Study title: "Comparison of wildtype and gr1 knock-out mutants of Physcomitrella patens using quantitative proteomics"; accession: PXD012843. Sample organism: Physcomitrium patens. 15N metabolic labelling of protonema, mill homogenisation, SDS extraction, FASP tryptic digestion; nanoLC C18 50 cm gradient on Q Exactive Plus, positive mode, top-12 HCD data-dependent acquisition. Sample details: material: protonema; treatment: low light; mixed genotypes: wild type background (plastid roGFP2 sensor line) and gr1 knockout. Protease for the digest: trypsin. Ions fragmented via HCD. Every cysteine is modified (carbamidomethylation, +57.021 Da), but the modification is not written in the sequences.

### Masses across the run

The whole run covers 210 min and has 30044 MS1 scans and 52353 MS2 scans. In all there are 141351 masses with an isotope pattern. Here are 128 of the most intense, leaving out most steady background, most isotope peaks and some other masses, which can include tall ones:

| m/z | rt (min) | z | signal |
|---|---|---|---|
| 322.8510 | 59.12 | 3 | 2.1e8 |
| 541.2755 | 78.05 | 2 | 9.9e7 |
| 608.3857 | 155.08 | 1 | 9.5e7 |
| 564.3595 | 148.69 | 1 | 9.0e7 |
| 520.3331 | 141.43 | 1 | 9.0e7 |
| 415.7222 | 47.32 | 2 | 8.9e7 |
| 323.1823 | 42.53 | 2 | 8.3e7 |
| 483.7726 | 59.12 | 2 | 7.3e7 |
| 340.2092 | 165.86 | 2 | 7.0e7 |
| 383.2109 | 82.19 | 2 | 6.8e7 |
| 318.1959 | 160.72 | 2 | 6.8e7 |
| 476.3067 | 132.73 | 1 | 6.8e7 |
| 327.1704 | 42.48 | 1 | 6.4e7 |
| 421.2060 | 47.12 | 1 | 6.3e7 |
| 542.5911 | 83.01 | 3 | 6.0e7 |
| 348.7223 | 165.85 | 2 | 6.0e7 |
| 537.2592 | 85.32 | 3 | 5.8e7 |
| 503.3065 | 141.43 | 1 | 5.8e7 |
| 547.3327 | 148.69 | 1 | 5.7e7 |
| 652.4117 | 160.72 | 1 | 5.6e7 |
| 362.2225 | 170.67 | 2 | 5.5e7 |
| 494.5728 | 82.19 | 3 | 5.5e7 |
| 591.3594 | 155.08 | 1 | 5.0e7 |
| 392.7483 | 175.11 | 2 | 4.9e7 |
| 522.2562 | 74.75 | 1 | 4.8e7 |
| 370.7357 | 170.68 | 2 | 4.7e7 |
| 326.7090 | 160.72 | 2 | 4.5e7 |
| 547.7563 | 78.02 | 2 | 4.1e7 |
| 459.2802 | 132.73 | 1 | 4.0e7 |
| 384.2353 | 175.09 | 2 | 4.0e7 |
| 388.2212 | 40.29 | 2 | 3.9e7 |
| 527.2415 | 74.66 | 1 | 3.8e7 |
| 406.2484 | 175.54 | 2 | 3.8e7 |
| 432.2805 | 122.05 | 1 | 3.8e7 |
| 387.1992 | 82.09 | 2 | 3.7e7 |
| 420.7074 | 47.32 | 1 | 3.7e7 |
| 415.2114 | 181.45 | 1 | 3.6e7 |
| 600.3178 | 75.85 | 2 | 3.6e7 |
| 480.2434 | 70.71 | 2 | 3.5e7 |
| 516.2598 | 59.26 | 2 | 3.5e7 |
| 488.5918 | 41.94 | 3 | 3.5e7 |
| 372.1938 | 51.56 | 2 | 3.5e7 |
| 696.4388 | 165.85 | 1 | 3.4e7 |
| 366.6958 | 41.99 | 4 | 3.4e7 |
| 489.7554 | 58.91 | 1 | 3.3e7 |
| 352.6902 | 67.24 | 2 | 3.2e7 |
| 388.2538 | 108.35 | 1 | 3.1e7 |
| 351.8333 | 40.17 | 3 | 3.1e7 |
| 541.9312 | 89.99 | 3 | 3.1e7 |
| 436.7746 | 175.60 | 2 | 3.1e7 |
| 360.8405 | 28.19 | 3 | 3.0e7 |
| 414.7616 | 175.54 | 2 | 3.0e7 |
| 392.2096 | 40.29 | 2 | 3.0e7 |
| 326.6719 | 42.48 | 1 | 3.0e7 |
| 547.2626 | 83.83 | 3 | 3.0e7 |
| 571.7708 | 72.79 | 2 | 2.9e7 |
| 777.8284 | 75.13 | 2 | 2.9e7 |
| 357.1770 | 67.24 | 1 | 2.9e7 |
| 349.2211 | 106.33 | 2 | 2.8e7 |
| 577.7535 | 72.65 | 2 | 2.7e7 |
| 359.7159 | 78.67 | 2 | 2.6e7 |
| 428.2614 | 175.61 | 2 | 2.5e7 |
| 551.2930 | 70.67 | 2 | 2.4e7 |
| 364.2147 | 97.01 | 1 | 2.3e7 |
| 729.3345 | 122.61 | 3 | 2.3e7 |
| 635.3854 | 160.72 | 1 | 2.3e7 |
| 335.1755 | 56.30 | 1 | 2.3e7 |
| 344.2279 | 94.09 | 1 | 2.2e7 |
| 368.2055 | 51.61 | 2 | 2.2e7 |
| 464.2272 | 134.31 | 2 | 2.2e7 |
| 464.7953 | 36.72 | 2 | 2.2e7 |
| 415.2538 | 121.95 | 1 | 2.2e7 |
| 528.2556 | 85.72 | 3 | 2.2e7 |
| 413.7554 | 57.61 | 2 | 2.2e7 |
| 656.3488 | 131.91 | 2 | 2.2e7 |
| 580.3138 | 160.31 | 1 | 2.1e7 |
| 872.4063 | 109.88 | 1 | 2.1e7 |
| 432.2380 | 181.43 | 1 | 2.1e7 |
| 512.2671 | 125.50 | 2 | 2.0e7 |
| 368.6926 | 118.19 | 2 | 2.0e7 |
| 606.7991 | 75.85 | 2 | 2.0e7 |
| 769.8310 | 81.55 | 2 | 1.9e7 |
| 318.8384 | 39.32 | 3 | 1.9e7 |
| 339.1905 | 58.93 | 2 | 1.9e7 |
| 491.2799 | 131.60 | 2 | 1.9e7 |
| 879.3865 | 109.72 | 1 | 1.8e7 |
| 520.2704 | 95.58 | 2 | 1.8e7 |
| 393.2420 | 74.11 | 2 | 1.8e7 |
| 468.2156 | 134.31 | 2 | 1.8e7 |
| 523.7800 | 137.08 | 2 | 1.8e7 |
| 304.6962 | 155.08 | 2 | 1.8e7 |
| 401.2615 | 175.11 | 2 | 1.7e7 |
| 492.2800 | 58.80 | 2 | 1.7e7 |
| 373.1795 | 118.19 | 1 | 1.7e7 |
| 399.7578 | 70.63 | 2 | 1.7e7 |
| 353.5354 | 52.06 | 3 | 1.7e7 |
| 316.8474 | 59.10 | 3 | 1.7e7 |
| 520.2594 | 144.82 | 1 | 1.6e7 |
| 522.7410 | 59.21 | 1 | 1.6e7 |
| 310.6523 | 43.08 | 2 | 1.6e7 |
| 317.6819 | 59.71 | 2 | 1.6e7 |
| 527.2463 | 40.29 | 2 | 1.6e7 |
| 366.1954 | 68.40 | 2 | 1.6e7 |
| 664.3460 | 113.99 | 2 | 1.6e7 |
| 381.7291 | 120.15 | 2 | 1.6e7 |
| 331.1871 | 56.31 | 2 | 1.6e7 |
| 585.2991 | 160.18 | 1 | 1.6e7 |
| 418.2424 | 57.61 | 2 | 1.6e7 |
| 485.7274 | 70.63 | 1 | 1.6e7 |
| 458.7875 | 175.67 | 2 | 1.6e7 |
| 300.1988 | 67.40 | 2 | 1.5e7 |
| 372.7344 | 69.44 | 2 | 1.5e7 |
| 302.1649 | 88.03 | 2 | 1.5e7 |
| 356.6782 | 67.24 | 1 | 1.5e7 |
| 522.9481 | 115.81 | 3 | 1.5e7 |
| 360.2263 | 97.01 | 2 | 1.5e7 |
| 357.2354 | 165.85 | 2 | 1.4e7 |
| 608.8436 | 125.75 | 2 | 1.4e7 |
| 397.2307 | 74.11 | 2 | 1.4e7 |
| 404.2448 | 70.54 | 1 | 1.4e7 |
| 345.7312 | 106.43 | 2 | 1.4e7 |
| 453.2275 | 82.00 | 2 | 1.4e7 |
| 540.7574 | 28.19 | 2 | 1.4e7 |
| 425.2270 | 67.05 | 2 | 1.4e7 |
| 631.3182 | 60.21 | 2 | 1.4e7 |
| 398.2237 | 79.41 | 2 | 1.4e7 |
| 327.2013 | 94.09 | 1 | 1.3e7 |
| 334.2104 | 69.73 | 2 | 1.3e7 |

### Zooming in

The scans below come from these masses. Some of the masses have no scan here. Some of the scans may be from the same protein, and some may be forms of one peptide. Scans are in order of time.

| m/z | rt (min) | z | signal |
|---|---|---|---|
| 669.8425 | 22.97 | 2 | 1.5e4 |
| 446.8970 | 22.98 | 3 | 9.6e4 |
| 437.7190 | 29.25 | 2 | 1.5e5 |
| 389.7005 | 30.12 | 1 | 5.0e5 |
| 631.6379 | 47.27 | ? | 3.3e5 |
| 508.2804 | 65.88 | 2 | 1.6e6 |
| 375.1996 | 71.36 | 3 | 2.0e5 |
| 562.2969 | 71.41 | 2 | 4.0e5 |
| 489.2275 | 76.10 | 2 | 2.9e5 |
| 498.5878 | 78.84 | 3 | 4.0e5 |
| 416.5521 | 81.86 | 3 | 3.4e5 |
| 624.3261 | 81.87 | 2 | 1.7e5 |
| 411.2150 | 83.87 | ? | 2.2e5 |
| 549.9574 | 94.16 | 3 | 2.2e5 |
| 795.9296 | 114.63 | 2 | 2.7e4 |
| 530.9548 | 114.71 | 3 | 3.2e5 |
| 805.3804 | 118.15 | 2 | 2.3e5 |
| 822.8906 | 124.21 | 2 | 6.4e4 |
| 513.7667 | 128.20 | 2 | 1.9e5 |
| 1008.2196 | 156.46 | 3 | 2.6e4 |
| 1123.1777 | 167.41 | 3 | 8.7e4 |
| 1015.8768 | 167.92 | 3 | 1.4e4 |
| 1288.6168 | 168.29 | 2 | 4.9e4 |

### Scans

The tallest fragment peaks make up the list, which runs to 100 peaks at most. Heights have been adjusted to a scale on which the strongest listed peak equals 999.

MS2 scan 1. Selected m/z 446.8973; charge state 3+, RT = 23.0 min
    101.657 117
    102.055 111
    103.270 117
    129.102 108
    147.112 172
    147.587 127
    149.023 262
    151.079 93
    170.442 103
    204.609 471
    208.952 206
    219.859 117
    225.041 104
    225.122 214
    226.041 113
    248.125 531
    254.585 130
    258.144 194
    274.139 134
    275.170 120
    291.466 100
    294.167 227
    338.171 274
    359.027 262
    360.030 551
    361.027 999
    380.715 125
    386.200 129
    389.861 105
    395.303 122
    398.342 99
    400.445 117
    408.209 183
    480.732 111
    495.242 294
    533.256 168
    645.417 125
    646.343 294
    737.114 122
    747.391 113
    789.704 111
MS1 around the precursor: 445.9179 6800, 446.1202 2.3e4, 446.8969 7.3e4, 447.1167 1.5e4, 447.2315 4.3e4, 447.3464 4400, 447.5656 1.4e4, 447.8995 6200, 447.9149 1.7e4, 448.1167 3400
Peaks accounted for: 248.13 is b4++, 204.61 is b3++, 495.24 is b4+, 646.34 is y5+, 338.17 is b6-H2O++, 294.17 is b2+, 258.14 is y2-NH3+, 408.21 is b3+, 147.11 is y1+, 533.26 is y4+, 386.20 is y3-H2O+, 147.59 is b2++, 275.17 is y2+, 747.39 is y6+, 102.06 is E immonium, 129.10 is y1-H2O+
Match: RHNSPTLEEQK
Confidence in the match: confident, 99%

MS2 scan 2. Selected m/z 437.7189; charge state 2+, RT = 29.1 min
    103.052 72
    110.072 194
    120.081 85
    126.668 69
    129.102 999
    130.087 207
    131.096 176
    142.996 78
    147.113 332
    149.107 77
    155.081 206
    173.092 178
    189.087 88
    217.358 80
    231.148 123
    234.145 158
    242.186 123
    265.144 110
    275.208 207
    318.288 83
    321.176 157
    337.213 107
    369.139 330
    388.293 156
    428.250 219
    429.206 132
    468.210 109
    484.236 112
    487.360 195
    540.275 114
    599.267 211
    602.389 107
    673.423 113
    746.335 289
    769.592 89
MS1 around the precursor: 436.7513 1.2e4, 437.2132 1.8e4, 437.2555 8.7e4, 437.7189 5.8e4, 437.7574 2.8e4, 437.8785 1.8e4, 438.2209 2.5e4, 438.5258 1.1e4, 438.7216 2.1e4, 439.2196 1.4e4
Peaks accounted for: 129.10 is y1-H2O+, 147.11 is y1+, 746.34 is y6+, 599.27 is y5+, 130.09 is y1-NH3+, 234.15 is y2+, 321.18 is y3+, 429.21 is parent-NH3++, 484.24 is y4+, 120.08 is F immonium
Match: KFDYSSK
Confidence in the match: confident, 99%

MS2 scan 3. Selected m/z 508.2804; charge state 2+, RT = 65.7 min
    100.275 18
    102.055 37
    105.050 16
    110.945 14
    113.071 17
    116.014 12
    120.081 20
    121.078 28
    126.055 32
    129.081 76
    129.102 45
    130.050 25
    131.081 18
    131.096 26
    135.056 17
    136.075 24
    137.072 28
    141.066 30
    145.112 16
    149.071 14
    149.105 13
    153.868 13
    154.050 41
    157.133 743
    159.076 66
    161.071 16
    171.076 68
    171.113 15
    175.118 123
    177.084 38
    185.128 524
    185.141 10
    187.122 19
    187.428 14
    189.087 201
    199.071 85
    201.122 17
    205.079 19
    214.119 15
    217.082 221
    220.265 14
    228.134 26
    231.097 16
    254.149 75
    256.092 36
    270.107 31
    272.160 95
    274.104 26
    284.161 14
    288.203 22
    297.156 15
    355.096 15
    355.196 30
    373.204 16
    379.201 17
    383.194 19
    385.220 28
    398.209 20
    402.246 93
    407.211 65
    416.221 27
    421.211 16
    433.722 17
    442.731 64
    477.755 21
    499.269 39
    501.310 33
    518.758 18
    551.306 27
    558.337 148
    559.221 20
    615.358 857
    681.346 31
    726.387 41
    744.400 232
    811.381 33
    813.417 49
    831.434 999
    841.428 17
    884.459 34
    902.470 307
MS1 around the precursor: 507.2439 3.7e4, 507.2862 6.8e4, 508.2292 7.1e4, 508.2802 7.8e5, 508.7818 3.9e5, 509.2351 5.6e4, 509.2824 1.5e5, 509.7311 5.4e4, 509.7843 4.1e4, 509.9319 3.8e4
Peaks accounted for: 831.43 is y8+, 615.36 is y6+, 157.13 is a2+, 185.13 is b2+, 902.47 is y9+, 744.40 is y7+, 217.08 is int SE, 189.09 is int SE-CO, 558.34 is y5+, 175.12 is y1+, 272.16 is b3+, 402.25 is y3+, 199.07 is int SE-H2O, 254.15 is b3-H2O+, 159.08 is int AS, 407.21 is y8-H2O++, 442.73 is y9-H2O++, 813.42 is y8-H2O+, 726.39 is y7-H2O+, 499.27 is parent-H2O++, 102.06 is E immonium, 256.09 is int SEG-H2O, 884.46 is y9-H2O+, 501.31 is y4+, 141.07 is int AS-H2O, 385.22 is y3-NH3+, 416.22 is y8++, 274.10 is int SEG, 228.13 is int NI, 288.20 is y2+, 383.19 is b4-H2O+, 131.08 is int AS-CO, 214.12 is int VN
Match: LASEGGVNIR
Confidence in the match: confident, 99%

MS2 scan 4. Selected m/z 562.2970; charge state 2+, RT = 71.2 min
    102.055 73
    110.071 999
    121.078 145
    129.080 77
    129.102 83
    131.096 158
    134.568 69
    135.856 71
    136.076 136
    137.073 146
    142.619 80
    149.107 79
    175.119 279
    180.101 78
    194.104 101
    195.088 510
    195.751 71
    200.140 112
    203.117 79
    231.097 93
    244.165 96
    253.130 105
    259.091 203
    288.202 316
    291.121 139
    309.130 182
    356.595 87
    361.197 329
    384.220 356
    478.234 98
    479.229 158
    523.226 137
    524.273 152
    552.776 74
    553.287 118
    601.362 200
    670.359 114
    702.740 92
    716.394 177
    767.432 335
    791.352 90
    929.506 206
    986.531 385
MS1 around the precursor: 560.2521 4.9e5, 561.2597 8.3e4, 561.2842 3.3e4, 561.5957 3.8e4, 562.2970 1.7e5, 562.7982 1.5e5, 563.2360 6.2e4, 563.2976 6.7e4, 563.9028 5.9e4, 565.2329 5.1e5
Peaks accounted for: 110.07 is H immonium, 195.09 is b2+, 986.53 is y9+, 288.20 is y2+, 175.12 is y1+, 929.51 is y8+, 601.36 is y5+, 309.13 is b3+, 716.39 is y6+, 291.12 is b3-H2O+, 523.23 is b5+, 553.29 is parent-H2O++, 102.06 is E immonium
Match: HGNVDIAELR
Confidence in the match: confident, 99%

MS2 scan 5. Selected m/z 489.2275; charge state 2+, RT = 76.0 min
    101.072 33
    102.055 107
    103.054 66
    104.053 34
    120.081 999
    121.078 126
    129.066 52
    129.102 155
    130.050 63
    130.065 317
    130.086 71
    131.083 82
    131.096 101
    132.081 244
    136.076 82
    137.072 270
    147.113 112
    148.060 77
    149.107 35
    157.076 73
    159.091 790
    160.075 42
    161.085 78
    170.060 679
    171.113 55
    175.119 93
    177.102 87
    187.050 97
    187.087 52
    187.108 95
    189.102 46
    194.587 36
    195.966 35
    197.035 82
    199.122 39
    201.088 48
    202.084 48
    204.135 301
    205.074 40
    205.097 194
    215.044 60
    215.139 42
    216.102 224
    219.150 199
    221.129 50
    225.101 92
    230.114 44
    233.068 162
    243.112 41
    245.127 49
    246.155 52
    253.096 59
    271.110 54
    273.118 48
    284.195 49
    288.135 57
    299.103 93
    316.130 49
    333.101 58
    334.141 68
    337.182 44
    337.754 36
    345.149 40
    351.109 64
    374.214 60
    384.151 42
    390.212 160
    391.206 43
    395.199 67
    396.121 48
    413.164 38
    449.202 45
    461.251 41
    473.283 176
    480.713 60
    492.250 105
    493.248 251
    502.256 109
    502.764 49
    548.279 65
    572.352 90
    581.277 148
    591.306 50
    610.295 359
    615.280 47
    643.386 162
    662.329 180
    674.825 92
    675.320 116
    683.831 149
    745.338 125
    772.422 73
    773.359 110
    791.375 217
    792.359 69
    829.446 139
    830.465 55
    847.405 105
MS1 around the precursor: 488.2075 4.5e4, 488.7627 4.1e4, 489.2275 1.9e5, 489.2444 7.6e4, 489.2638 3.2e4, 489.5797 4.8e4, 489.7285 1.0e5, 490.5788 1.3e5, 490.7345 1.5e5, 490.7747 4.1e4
Peaks accounted for: 159.09 is W immonium, 204.14 is y2+, 791.38 is y7+, 662.33 is y6+, 390.21 is y3+, 129.10 is y1-H2O+, 147.11 is y1+, 773.36 is y7-H2O+, 102.06 is E immonium, 187.11 is y2-NH3+, 130.09 is y1-NH3+, 548.28 is y5+, 480.71 is parent-NH3++, 288.14 is a2+, 316.13 is b2+, 273.12 is int NSA, 461.25 is y4+
Match: WENSAWGK
Confidence in the match: confident, 99%

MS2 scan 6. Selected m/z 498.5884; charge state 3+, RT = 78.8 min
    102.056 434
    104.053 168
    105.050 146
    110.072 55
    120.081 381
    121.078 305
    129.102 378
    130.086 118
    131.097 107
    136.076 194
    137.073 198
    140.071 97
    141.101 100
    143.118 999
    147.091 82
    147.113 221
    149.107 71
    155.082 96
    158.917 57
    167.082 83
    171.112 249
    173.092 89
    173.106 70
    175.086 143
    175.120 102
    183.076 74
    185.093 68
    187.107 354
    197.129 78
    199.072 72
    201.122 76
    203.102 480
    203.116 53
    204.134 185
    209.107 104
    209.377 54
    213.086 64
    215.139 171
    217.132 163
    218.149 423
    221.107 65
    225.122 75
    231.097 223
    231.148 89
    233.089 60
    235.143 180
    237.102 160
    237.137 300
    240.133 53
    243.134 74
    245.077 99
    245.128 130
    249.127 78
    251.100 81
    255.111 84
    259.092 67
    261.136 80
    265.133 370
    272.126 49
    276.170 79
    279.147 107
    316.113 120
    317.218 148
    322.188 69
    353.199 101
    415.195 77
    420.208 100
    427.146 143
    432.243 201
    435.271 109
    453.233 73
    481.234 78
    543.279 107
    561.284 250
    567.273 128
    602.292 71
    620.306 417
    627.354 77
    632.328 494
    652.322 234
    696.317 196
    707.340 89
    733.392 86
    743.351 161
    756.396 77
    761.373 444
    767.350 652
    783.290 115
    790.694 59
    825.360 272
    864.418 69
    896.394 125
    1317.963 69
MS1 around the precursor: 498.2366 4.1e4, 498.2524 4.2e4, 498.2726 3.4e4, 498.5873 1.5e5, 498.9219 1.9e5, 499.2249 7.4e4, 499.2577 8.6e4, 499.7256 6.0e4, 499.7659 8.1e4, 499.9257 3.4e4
Peaks accounted for: 632.33 is y6+, 761.37 is y7+, 102.06 is E immonium, 218.15 is y2+, 620.31 is b6+, 120.08 is F immonium, 129.10 is y1-H2O+, 561.28 is y5+, 147.11 is y1+, 432.24 is y4+, 743.35 is y7-H2O+, 317.22 is y3+, 316.11 is int AED, 130.09 is y1-NH3+, 543.28 is y5-H2O+, 733.39 is b7+, 276.17 is b2+, 201.12 is y2-NH3+, 602.29 is b6-H2O+
Match: FKDTAGIEAEDVAK
Confidence in the match: confident, 99%
Apparently also in the isolation window: TEDGCLFR, charge 2, m/z 499.22; its peaks: 175.12 is y1+, 231.10 is b2+, 322.19 is y2+, 435.27 is y3+, 652.32 is y5+, 767.35 is y6+, 896.39 is y7+

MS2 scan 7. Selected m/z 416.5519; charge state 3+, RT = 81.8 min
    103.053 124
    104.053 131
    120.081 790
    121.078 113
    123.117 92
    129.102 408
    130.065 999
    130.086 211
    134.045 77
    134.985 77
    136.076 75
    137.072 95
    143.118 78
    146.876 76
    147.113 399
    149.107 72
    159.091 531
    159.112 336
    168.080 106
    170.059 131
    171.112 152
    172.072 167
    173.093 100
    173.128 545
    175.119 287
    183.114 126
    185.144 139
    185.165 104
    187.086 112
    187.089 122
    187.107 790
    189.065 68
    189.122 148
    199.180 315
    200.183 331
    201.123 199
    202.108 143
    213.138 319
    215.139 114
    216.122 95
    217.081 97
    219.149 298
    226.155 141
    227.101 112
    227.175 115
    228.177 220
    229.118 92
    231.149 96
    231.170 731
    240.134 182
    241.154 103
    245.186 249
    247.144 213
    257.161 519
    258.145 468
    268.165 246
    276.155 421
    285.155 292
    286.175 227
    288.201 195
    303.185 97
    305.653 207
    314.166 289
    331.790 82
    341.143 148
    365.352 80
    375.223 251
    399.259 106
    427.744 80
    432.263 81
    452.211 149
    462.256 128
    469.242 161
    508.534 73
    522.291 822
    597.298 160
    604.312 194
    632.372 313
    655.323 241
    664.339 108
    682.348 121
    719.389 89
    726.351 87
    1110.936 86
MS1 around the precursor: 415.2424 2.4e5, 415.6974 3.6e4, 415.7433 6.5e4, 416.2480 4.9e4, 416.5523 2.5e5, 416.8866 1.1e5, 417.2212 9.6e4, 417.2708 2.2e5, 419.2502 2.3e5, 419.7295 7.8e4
Peaks accounted for: 522.29 is y4+, 120.08 is F immonium, 159.09 is W immonium, 258.15 is y2-H2O+, 276.16 is y2+, 129.10 is y1-H2O+, 147.11 is y1+, 375.22 is y3+, 655.32 is b5+, 130.09 is y1-NH3+, 469.24 is b4+, 452.21 is b4-NH3+, 341.14 is int PEN, 226.16 is b2+, 726.35 is b6+
Match: KPENWAFVEK
Confidence in the match: confident, 99%

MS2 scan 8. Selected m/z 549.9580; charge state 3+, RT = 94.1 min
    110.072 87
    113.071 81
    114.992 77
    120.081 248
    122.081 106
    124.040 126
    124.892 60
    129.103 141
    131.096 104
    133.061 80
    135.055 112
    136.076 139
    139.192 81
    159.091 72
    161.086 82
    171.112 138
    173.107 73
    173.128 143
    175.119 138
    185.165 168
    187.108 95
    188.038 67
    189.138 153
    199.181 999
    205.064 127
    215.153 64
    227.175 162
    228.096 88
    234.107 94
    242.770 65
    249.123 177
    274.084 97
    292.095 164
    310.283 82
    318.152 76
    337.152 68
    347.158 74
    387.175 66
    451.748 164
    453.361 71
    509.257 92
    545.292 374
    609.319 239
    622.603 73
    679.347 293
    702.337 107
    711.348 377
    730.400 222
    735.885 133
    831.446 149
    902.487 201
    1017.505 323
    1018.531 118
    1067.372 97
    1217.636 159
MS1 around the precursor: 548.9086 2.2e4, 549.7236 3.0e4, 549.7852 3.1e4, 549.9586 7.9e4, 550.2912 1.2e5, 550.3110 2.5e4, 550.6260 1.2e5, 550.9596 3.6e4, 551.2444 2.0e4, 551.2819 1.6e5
Peaks accounted for: 199.18 is a2+, 711.35 is y13++, 545.29 is y4+, 1017.51 is y9+, 679.35 is y13-CH4SO++, 609.32 is y11++, 730.40 is y6+, 902.49 is y8+, 292.10 is int GM[+15.9949]S, 451.75 is y8++, 227.18 is b2+, 1217.64 is y11+, 831.45 is y7+, 171.11 is int IG, 175.12 is y1+, 205.06 is int GM[+15.9949], 702.34 is y13-H2O++, 274.08 is int GM[+15.9949]S-H2O, 509.26 is y9++
Match: IIGM[+15.9949]SIDATGKPCLR
Confidence in the match: confident, 99%

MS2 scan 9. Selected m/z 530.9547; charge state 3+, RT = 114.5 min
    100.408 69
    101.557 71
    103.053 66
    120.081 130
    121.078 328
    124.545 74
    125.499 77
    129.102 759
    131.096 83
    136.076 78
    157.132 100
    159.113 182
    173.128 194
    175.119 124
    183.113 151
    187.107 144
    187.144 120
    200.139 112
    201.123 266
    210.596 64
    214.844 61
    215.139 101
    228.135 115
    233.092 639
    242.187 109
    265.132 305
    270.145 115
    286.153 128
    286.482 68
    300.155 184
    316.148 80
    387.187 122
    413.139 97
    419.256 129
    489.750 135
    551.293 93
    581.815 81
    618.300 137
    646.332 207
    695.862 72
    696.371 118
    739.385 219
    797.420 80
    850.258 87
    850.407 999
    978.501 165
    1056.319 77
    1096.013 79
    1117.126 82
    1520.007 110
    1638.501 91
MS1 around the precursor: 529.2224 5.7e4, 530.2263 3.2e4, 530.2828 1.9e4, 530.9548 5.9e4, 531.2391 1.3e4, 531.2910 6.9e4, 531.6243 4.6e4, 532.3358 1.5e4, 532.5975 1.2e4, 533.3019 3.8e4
Peaks accounted for: 850.41 is y7+, 201.12 is b2+, 739.39 is y13++, 646.33 is y11++, 173.13 is a2+, 300.16 is int VEA, 978.50 is y8+, 183.11 is b2-H2O+, 489.75 is y8++, 120.08 is F immonium, 286.15 is y2-NH3+, 175.12 is y1+, 387.19 is int SVEA, 551.29 is y4+, 581.82 is y10++, 316.15 is int SVE, 695.86 is y12++
Match: ISVEALKPSDTFQR
Confidence in the match: confident, 99%

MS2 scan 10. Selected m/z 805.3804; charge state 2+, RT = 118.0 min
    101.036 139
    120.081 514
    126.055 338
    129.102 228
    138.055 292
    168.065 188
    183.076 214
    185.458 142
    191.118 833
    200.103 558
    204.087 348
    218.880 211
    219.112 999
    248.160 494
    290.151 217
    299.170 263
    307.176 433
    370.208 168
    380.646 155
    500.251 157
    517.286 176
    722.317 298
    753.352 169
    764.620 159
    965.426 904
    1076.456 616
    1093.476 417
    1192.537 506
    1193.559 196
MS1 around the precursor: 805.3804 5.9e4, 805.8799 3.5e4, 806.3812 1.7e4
Peaks accounted for: 219.11 is b2+, 965.43 is y8+, 191.12 is a2+, 1076.46 is y9-NH3+, 200.10 is int AQ, 120.08 is F immonium, 1192.54 is y10+, 248.16 is y2+, 1093.48 is y9+, 722.32 is y6+, 299.17 is int AQV, 129.10 is y1-H2O+, 290.15 is b3+, 517.29 is b5+, 500.25 is b5-NH3+
Match: AFAQVQGWETEDTK
Confidence in the match: confident, 99%

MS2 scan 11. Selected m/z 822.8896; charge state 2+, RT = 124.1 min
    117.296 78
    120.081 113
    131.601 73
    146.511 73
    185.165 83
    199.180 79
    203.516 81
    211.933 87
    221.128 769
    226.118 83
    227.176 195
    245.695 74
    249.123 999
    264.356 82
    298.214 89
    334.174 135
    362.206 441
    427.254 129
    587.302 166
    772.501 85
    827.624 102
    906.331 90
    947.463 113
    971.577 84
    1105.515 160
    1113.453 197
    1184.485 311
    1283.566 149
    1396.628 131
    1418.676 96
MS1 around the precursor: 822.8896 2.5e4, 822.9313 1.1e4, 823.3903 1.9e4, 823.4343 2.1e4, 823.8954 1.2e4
Peaks accounted for: 249.12 is b2+, 221.13 is a2+, 362.21 is b3+, 1184.49 is y10+, 1113.45 is y9+, 587.30 is y5+, 1283.57 is b11+, 1396.63 is y12+, 120.08 is F immonium, 226.12 is int PQ
Match: TFLVADNCHPQTIE
Confidence in the match: probable, 90%

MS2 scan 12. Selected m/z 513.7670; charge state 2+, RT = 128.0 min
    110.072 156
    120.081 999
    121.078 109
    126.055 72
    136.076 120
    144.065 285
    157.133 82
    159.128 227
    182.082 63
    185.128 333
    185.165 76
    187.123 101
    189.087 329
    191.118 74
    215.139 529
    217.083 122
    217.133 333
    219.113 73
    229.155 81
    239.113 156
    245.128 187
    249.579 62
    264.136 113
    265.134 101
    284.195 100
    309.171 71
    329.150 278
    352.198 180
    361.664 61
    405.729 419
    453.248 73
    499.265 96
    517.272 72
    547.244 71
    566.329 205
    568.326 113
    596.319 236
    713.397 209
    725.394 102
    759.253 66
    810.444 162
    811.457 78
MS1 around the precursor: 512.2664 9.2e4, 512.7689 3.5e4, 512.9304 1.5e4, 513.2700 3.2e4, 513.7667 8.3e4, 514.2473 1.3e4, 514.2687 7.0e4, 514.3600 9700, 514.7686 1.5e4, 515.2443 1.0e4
Peaks accounted for: 120.08 is F immonium, 215.14 is y2+, 405.73 is y7++, 217.13 is int PF-CO, 189.09 is a2+, 596.32 is int PFLTH, 713.40 is y6+, 566.33 is y5+, 245.13 is int PF, 352.20 is y3+, 810.44 is y7+, 110.07 is H immonium, 239.11 is int TH, 217.08 is b2+, 499.27 is int FLTH, 453.25 is y4+
Match: DTPFLTHPV
Confidence in the match: confident, 99%

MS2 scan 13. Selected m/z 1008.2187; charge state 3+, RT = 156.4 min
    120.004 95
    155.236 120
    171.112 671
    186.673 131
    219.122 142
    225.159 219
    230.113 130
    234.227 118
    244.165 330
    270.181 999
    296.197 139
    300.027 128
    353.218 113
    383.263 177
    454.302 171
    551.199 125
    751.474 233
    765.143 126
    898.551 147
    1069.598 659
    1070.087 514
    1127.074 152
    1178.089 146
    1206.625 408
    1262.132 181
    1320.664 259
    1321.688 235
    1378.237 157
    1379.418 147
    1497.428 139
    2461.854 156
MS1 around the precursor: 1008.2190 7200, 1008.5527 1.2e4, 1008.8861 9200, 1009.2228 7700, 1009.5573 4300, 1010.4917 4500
Peaks accounted for: 270.18 is b3+, 171.11 is b2+, 1069.60 is y20++, 244.17 is y2+, 751.47 is y7+, 383.26 is b4+, 454.30 is y4+, 898.55 is y8+, 230.11 is int TQ
Match: VAVITQGTDPTIVAEDGKVTEFPVTPIPK
Confidence in the match: probable, 90%

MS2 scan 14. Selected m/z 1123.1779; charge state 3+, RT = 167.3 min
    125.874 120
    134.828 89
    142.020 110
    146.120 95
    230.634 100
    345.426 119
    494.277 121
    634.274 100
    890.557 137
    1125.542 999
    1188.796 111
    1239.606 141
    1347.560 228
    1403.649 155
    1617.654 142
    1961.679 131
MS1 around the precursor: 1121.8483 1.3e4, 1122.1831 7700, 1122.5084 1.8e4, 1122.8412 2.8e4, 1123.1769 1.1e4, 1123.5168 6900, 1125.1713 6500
Peaks accounted for: none
Match: unassigned

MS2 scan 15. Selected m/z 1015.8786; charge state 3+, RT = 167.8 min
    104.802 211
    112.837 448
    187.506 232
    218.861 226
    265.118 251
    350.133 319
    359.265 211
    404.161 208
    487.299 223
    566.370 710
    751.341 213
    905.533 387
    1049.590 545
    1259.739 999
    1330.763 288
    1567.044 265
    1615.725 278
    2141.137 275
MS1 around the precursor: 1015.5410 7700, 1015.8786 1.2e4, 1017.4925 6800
Peaks accounted for: 1259.74 is y12+, 566.37 is y5+, 1049.59 is y10+, 905.53 is y8+, 350.13 is b3+, 1330.76 is y13+, 265.12 is a2+
Match: EYGLVDGVIGDGNPDIVAPIGSPIEPPKPK isolated at M+2
Confidence in the match: unlikely, 30%
Lower-ranked matches: EYGLVDGVIGDGNPDLVAPIGSPIEPPKPK isolated at M+2 (unlikely, 30%)

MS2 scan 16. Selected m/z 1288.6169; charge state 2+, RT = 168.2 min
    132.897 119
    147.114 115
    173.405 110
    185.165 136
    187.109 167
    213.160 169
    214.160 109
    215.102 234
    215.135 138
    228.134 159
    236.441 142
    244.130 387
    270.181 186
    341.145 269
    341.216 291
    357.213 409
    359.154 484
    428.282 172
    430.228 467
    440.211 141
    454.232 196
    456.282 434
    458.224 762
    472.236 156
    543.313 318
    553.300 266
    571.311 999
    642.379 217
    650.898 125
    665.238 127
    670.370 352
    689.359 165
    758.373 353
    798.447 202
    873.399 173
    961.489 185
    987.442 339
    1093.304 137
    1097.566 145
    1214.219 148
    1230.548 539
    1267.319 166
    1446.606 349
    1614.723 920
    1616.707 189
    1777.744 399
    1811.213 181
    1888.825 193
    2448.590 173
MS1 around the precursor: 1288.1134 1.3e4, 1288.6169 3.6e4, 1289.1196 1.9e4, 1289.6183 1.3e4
Peaks accounted for: 571.31 is b6+, 1614.72 is y15+, 458.22 is b5+, 1230.55 is y11+, 359.15 is b4+, 430.23 is a5+, 357.21 is int SGVL, 244.13 is int VSG, 758.37 is y6+, 670.37 is b7+, 987.44 is y8+, 543.31 is a6+, 341.22 is int LVQ, 341.15 is b4-H2O+, 553.30 is b6-H2O+, 215.10 is b2+, 642.38 is a7+, 798.45 is b8+, 1888.83 is y17-NH3+, 270.18 is int GVL, 961.49 is b9+, 873.40 is y7+, 213.16 is int VL, 187.11 is a2+, 228.13 is int VQ, 440.21 is b5-H2O+, 185.17 is int VL-CO, 147.11 is y1+
Match: DVSGVLVQYPATDGSVNDYSDFVK isolated at M+1
Confidence in the match: confident, 99%

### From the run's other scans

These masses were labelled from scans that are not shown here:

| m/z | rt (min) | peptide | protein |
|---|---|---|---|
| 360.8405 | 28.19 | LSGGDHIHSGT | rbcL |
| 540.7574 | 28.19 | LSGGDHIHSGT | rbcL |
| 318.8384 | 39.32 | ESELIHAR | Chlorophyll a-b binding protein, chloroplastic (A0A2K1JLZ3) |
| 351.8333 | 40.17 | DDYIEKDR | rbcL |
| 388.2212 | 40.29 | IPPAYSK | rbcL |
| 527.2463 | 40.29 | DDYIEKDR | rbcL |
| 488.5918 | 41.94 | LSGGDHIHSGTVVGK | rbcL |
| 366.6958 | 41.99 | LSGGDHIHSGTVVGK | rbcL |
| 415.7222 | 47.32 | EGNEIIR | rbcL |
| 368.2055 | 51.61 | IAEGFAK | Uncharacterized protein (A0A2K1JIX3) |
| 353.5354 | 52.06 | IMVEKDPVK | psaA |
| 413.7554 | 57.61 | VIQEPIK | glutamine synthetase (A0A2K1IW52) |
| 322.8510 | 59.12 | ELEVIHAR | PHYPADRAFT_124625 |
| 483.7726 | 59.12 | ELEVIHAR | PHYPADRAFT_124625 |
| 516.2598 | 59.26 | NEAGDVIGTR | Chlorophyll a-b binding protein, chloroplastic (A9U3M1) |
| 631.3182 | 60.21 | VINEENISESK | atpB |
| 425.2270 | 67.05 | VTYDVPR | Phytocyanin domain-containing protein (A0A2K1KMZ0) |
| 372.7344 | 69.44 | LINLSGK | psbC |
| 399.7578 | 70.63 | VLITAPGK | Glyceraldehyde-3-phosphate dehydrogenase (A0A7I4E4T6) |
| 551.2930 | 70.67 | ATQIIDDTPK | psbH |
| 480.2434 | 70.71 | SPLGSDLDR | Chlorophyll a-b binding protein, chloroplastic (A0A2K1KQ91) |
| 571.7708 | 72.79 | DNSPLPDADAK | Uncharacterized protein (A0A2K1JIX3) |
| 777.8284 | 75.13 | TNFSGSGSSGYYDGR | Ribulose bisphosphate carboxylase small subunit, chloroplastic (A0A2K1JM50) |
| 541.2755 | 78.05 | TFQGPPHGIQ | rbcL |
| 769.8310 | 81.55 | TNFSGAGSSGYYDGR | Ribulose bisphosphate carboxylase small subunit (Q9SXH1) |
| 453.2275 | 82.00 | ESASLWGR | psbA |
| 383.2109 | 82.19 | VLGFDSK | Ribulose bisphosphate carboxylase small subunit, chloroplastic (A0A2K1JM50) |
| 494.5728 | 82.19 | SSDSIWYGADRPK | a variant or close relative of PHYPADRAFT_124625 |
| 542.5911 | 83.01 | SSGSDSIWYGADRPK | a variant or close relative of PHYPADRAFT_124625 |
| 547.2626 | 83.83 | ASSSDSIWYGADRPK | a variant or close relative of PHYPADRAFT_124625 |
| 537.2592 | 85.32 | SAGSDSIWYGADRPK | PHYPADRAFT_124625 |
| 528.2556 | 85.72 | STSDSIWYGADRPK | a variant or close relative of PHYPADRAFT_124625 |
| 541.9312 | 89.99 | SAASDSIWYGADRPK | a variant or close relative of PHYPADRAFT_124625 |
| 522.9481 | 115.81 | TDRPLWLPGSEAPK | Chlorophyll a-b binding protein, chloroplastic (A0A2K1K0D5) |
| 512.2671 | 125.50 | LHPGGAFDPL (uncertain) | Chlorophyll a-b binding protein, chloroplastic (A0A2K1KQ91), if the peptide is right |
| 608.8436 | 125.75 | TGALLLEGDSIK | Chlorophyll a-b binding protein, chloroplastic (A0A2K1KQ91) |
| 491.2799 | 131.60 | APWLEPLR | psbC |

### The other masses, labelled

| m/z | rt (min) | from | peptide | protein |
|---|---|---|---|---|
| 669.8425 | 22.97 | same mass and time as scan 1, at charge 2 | RHNSPTLEEQK | a variant or close relative of Glycine cleavage system P protein (A9RLL8) |
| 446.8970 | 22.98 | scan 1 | RHNSPTLEEQK | a variant or close relative of Glycine cleavage system P protein (A9RLL8) |
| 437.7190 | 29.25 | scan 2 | KFDYSSK | Glycine cleavage system P protein (A9RLL8) |
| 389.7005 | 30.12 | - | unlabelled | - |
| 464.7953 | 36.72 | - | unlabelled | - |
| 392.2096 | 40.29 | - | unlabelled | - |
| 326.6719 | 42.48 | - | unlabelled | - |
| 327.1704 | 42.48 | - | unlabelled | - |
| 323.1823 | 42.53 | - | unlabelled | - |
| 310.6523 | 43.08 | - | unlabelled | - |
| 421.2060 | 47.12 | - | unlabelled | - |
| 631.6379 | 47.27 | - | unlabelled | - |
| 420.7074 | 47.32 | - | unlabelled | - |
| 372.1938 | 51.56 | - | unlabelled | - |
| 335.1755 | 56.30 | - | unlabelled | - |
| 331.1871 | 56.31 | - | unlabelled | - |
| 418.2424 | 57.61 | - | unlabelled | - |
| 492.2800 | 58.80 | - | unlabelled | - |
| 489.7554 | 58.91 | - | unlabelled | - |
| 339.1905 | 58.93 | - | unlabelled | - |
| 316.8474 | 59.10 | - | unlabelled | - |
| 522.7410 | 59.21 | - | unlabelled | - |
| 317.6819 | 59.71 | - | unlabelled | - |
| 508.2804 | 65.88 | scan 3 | LASEGGVNIR | ADK |
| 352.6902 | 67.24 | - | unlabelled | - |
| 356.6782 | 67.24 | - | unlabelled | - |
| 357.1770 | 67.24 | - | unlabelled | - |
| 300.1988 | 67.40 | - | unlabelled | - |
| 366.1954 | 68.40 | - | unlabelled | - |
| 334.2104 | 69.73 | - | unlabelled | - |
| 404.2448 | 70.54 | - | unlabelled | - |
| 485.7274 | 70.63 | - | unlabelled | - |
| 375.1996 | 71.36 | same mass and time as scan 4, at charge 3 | HGNVDIAELR | Glycine cleavage system P protein (A9RLL8) |
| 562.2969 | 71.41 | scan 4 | HGNVDIAELR | Glycine cleavage system P protein (A9RLL8) |
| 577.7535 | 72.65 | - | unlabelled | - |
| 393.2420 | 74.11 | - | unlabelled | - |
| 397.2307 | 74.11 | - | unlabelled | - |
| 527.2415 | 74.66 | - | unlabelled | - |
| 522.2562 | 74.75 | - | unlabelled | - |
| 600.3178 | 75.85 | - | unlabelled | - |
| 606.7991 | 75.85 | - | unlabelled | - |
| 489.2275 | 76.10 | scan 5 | WENSAWGK | a variant or close relative of Large ribosomal subunit protein eL14 domain-containing protein (A0A7I4CKJ0) |
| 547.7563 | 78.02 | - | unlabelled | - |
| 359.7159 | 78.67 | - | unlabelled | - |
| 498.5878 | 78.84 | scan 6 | FKDTAGIEAEDVAK | a variant or close relative of Glycine cleavage system P protein (A9RLL8) |
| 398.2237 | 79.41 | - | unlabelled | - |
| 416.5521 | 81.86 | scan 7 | KPENWAFVEK | ADK |
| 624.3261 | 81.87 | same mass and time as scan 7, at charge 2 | KPENWAFVEK | ADK |
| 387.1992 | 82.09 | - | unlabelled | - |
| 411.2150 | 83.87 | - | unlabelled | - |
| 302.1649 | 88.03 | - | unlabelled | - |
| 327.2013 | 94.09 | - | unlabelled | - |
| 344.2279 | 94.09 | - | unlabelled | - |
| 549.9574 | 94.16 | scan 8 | IIGM[+15.9949]SIDATGKPCLR | Glycine cleavage system P protein (A9RLL8) |
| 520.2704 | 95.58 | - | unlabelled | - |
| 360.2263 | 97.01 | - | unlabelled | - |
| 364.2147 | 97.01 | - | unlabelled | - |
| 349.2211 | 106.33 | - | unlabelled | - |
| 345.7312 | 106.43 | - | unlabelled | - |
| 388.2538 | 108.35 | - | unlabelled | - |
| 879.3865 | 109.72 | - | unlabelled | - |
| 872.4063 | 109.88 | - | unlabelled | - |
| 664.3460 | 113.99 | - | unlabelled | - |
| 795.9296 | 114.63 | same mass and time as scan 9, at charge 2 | ISVEALKPSDTFQR | Glycine cleavage system P protein (A9RLL8) |
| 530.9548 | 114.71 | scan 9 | ISVEALKPSDTFQR | Glycine cleavage system P protein (A9RLL8) |
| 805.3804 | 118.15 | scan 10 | AFAQVQGWETEDTK | ADK |
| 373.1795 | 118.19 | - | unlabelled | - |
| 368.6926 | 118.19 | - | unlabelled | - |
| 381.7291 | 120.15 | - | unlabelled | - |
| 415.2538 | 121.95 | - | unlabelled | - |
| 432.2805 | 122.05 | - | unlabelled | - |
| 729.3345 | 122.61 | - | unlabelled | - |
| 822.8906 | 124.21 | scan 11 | TFLVADNCHPQTIE | Glycine cleavage system P protein (A9RLL8) |
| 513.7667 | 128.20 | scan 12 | DTPFLTHPV | Glycine cleavage system P protein (A9RLL8) |
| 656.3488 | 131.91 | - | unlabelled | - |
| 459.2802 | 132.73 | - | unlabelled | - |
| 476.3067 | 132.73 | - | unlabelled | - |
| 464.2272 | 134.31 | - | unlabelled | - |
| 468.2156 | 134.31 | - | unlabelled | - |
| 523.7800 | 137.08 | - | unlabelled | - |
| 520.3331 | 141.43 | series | probably a PEG-type polymer or detergent, in a series 44.026 Da apart in neutral mass | - |
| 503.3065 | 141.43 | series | probably a PEG-type polymer or detergent, in a series 44.026 Da apart in neutral mass | - |
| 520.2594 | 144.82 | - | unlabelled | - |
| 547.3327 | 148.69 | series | probably a PEG-type polymer or detergent, in a series 44.026 Da apart in neutral mass | - |
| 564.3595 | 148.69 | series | probably a PEG-type polymer or detergent, in a series 44.026 Da apart in neutral mass | - |
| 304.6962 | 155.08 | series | probably a PEG-type polymer or detergent, in a series 44.026 Da apart in neutral mass | - |
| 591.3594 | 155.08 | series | probably a PEG-type polymer or detergent, in a series 44.026 Da apart in neutral mass | - |
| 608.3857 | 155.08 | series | probably a PEG-type polymer or detergent, in a series 44.026 Da apart in neutral mass | - |
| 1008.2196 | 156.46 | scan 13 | VAVITQGTDPTIVAEDGKVTEFPVTPIPK | ADK |
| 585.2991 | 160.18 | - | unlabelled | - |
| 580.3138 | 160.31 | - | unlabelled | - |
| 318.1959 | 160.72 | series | probably a PEG-type polymer or detergent, in a series 44.026 Da apart in neutral mass | - |
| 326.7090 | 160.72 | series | probably a PEG-type polymer or detergent, in a series 44.026 Da apart in neutral mass | - |
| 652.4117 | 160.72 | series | probably a PEG-type polymer or detergent, in a series 44.026 Da apart in neutral mass | - |
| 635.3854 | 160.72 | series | probably a PEG-type polymer or detergent, in a series 44.026 Da apart in neutral mass | - |
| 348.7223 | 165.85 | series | probably a PEG-type polymer or detergent, in a series 44.026 Da apart in neutral mass | - |
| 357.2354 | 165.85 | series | probably a PEG-type polymer or detergent, in a series 44.026 Da apart in neutral mass | - |
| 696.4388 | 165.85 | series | probably a PEG-type polymer or detergent, in a series 44.026 Da apart in neutral mass | - |
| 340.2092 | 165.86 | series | probably a PEG-type polymer or detergent, in a series 44.026 Da apart in neutral mass | - |
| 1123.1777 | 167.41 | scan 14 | unlabelled | - |
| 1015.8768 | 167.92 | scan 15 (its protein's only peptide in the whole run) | EYGLVDGVIGDGNPDIVAPIGSPIEPPKPK isolated at M+2 (only a guess) | ATP-dependent Clp protease proteolytic subunit (A0A2K1JHL7), if the peptide is right (rests on one peptide) |
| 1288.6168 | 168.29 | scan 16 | DVSGVLVQYPATDGSVNDYSDFVK isolated at M+1 | Glycine cleavage system P protein (A9RLL8) |
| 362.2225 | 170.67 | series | probably a PEG-type polymer or detergent, in a series 44.026 Da apart in neutral mass | - |
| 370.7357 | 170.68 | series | probably a PEG-type polymer or detergent, in a series 44.026 Da apart in neutral mass | - |
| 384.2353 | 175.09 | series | probably a PEG-type polymer or detergent, in a series 44.026 Da apart in neutral mass | - |
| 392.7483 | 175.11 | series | probably a PEG-type polymer or detergent, in a series 44.026 Da apart in neutral mass | - |
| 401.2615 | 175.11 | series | probably a PEG-type polymer or detergent, in a series 44.026 Da apart in neutral mass | - |
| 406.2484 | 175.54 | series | probably a PEG-type polymer or detergent, in a series 44.026 Da apart in neutral mass | - |
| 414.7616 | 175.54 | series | probably a PEG-type polymer or detergent, in a series 44.026 Da apart in neutral mass | - |
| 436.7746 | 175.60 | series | probably a PEG-type polymer or detergent, in a series 44.026 Da apart in neutral mass | - |
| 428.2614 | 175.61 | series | probably a PEG-type polymer or detergent, in a series 44.026 Da apart in neutral mass | - |
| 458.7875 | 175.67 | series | probably a PEG-type polymer or detergent, in a series 44.026 Da apart in neutral mass | - |
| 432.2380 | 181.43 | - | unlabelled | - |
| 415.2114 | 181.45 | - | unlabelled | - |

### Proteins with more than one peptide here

- Scans 1, 2, 4, 6, 8, 9, 11, 12 and 16: 9 peptides of Glycine cleavage system P protein (LOC112293875, A9RLL8) or of its close relatives.
- Scans 3, 7, 10 and 13: 4 peptides of Adenosine kinase (ADK, O49923). These scans cover residues 99-108, 148-157, 225-238 and 257-285 of its 343 residues.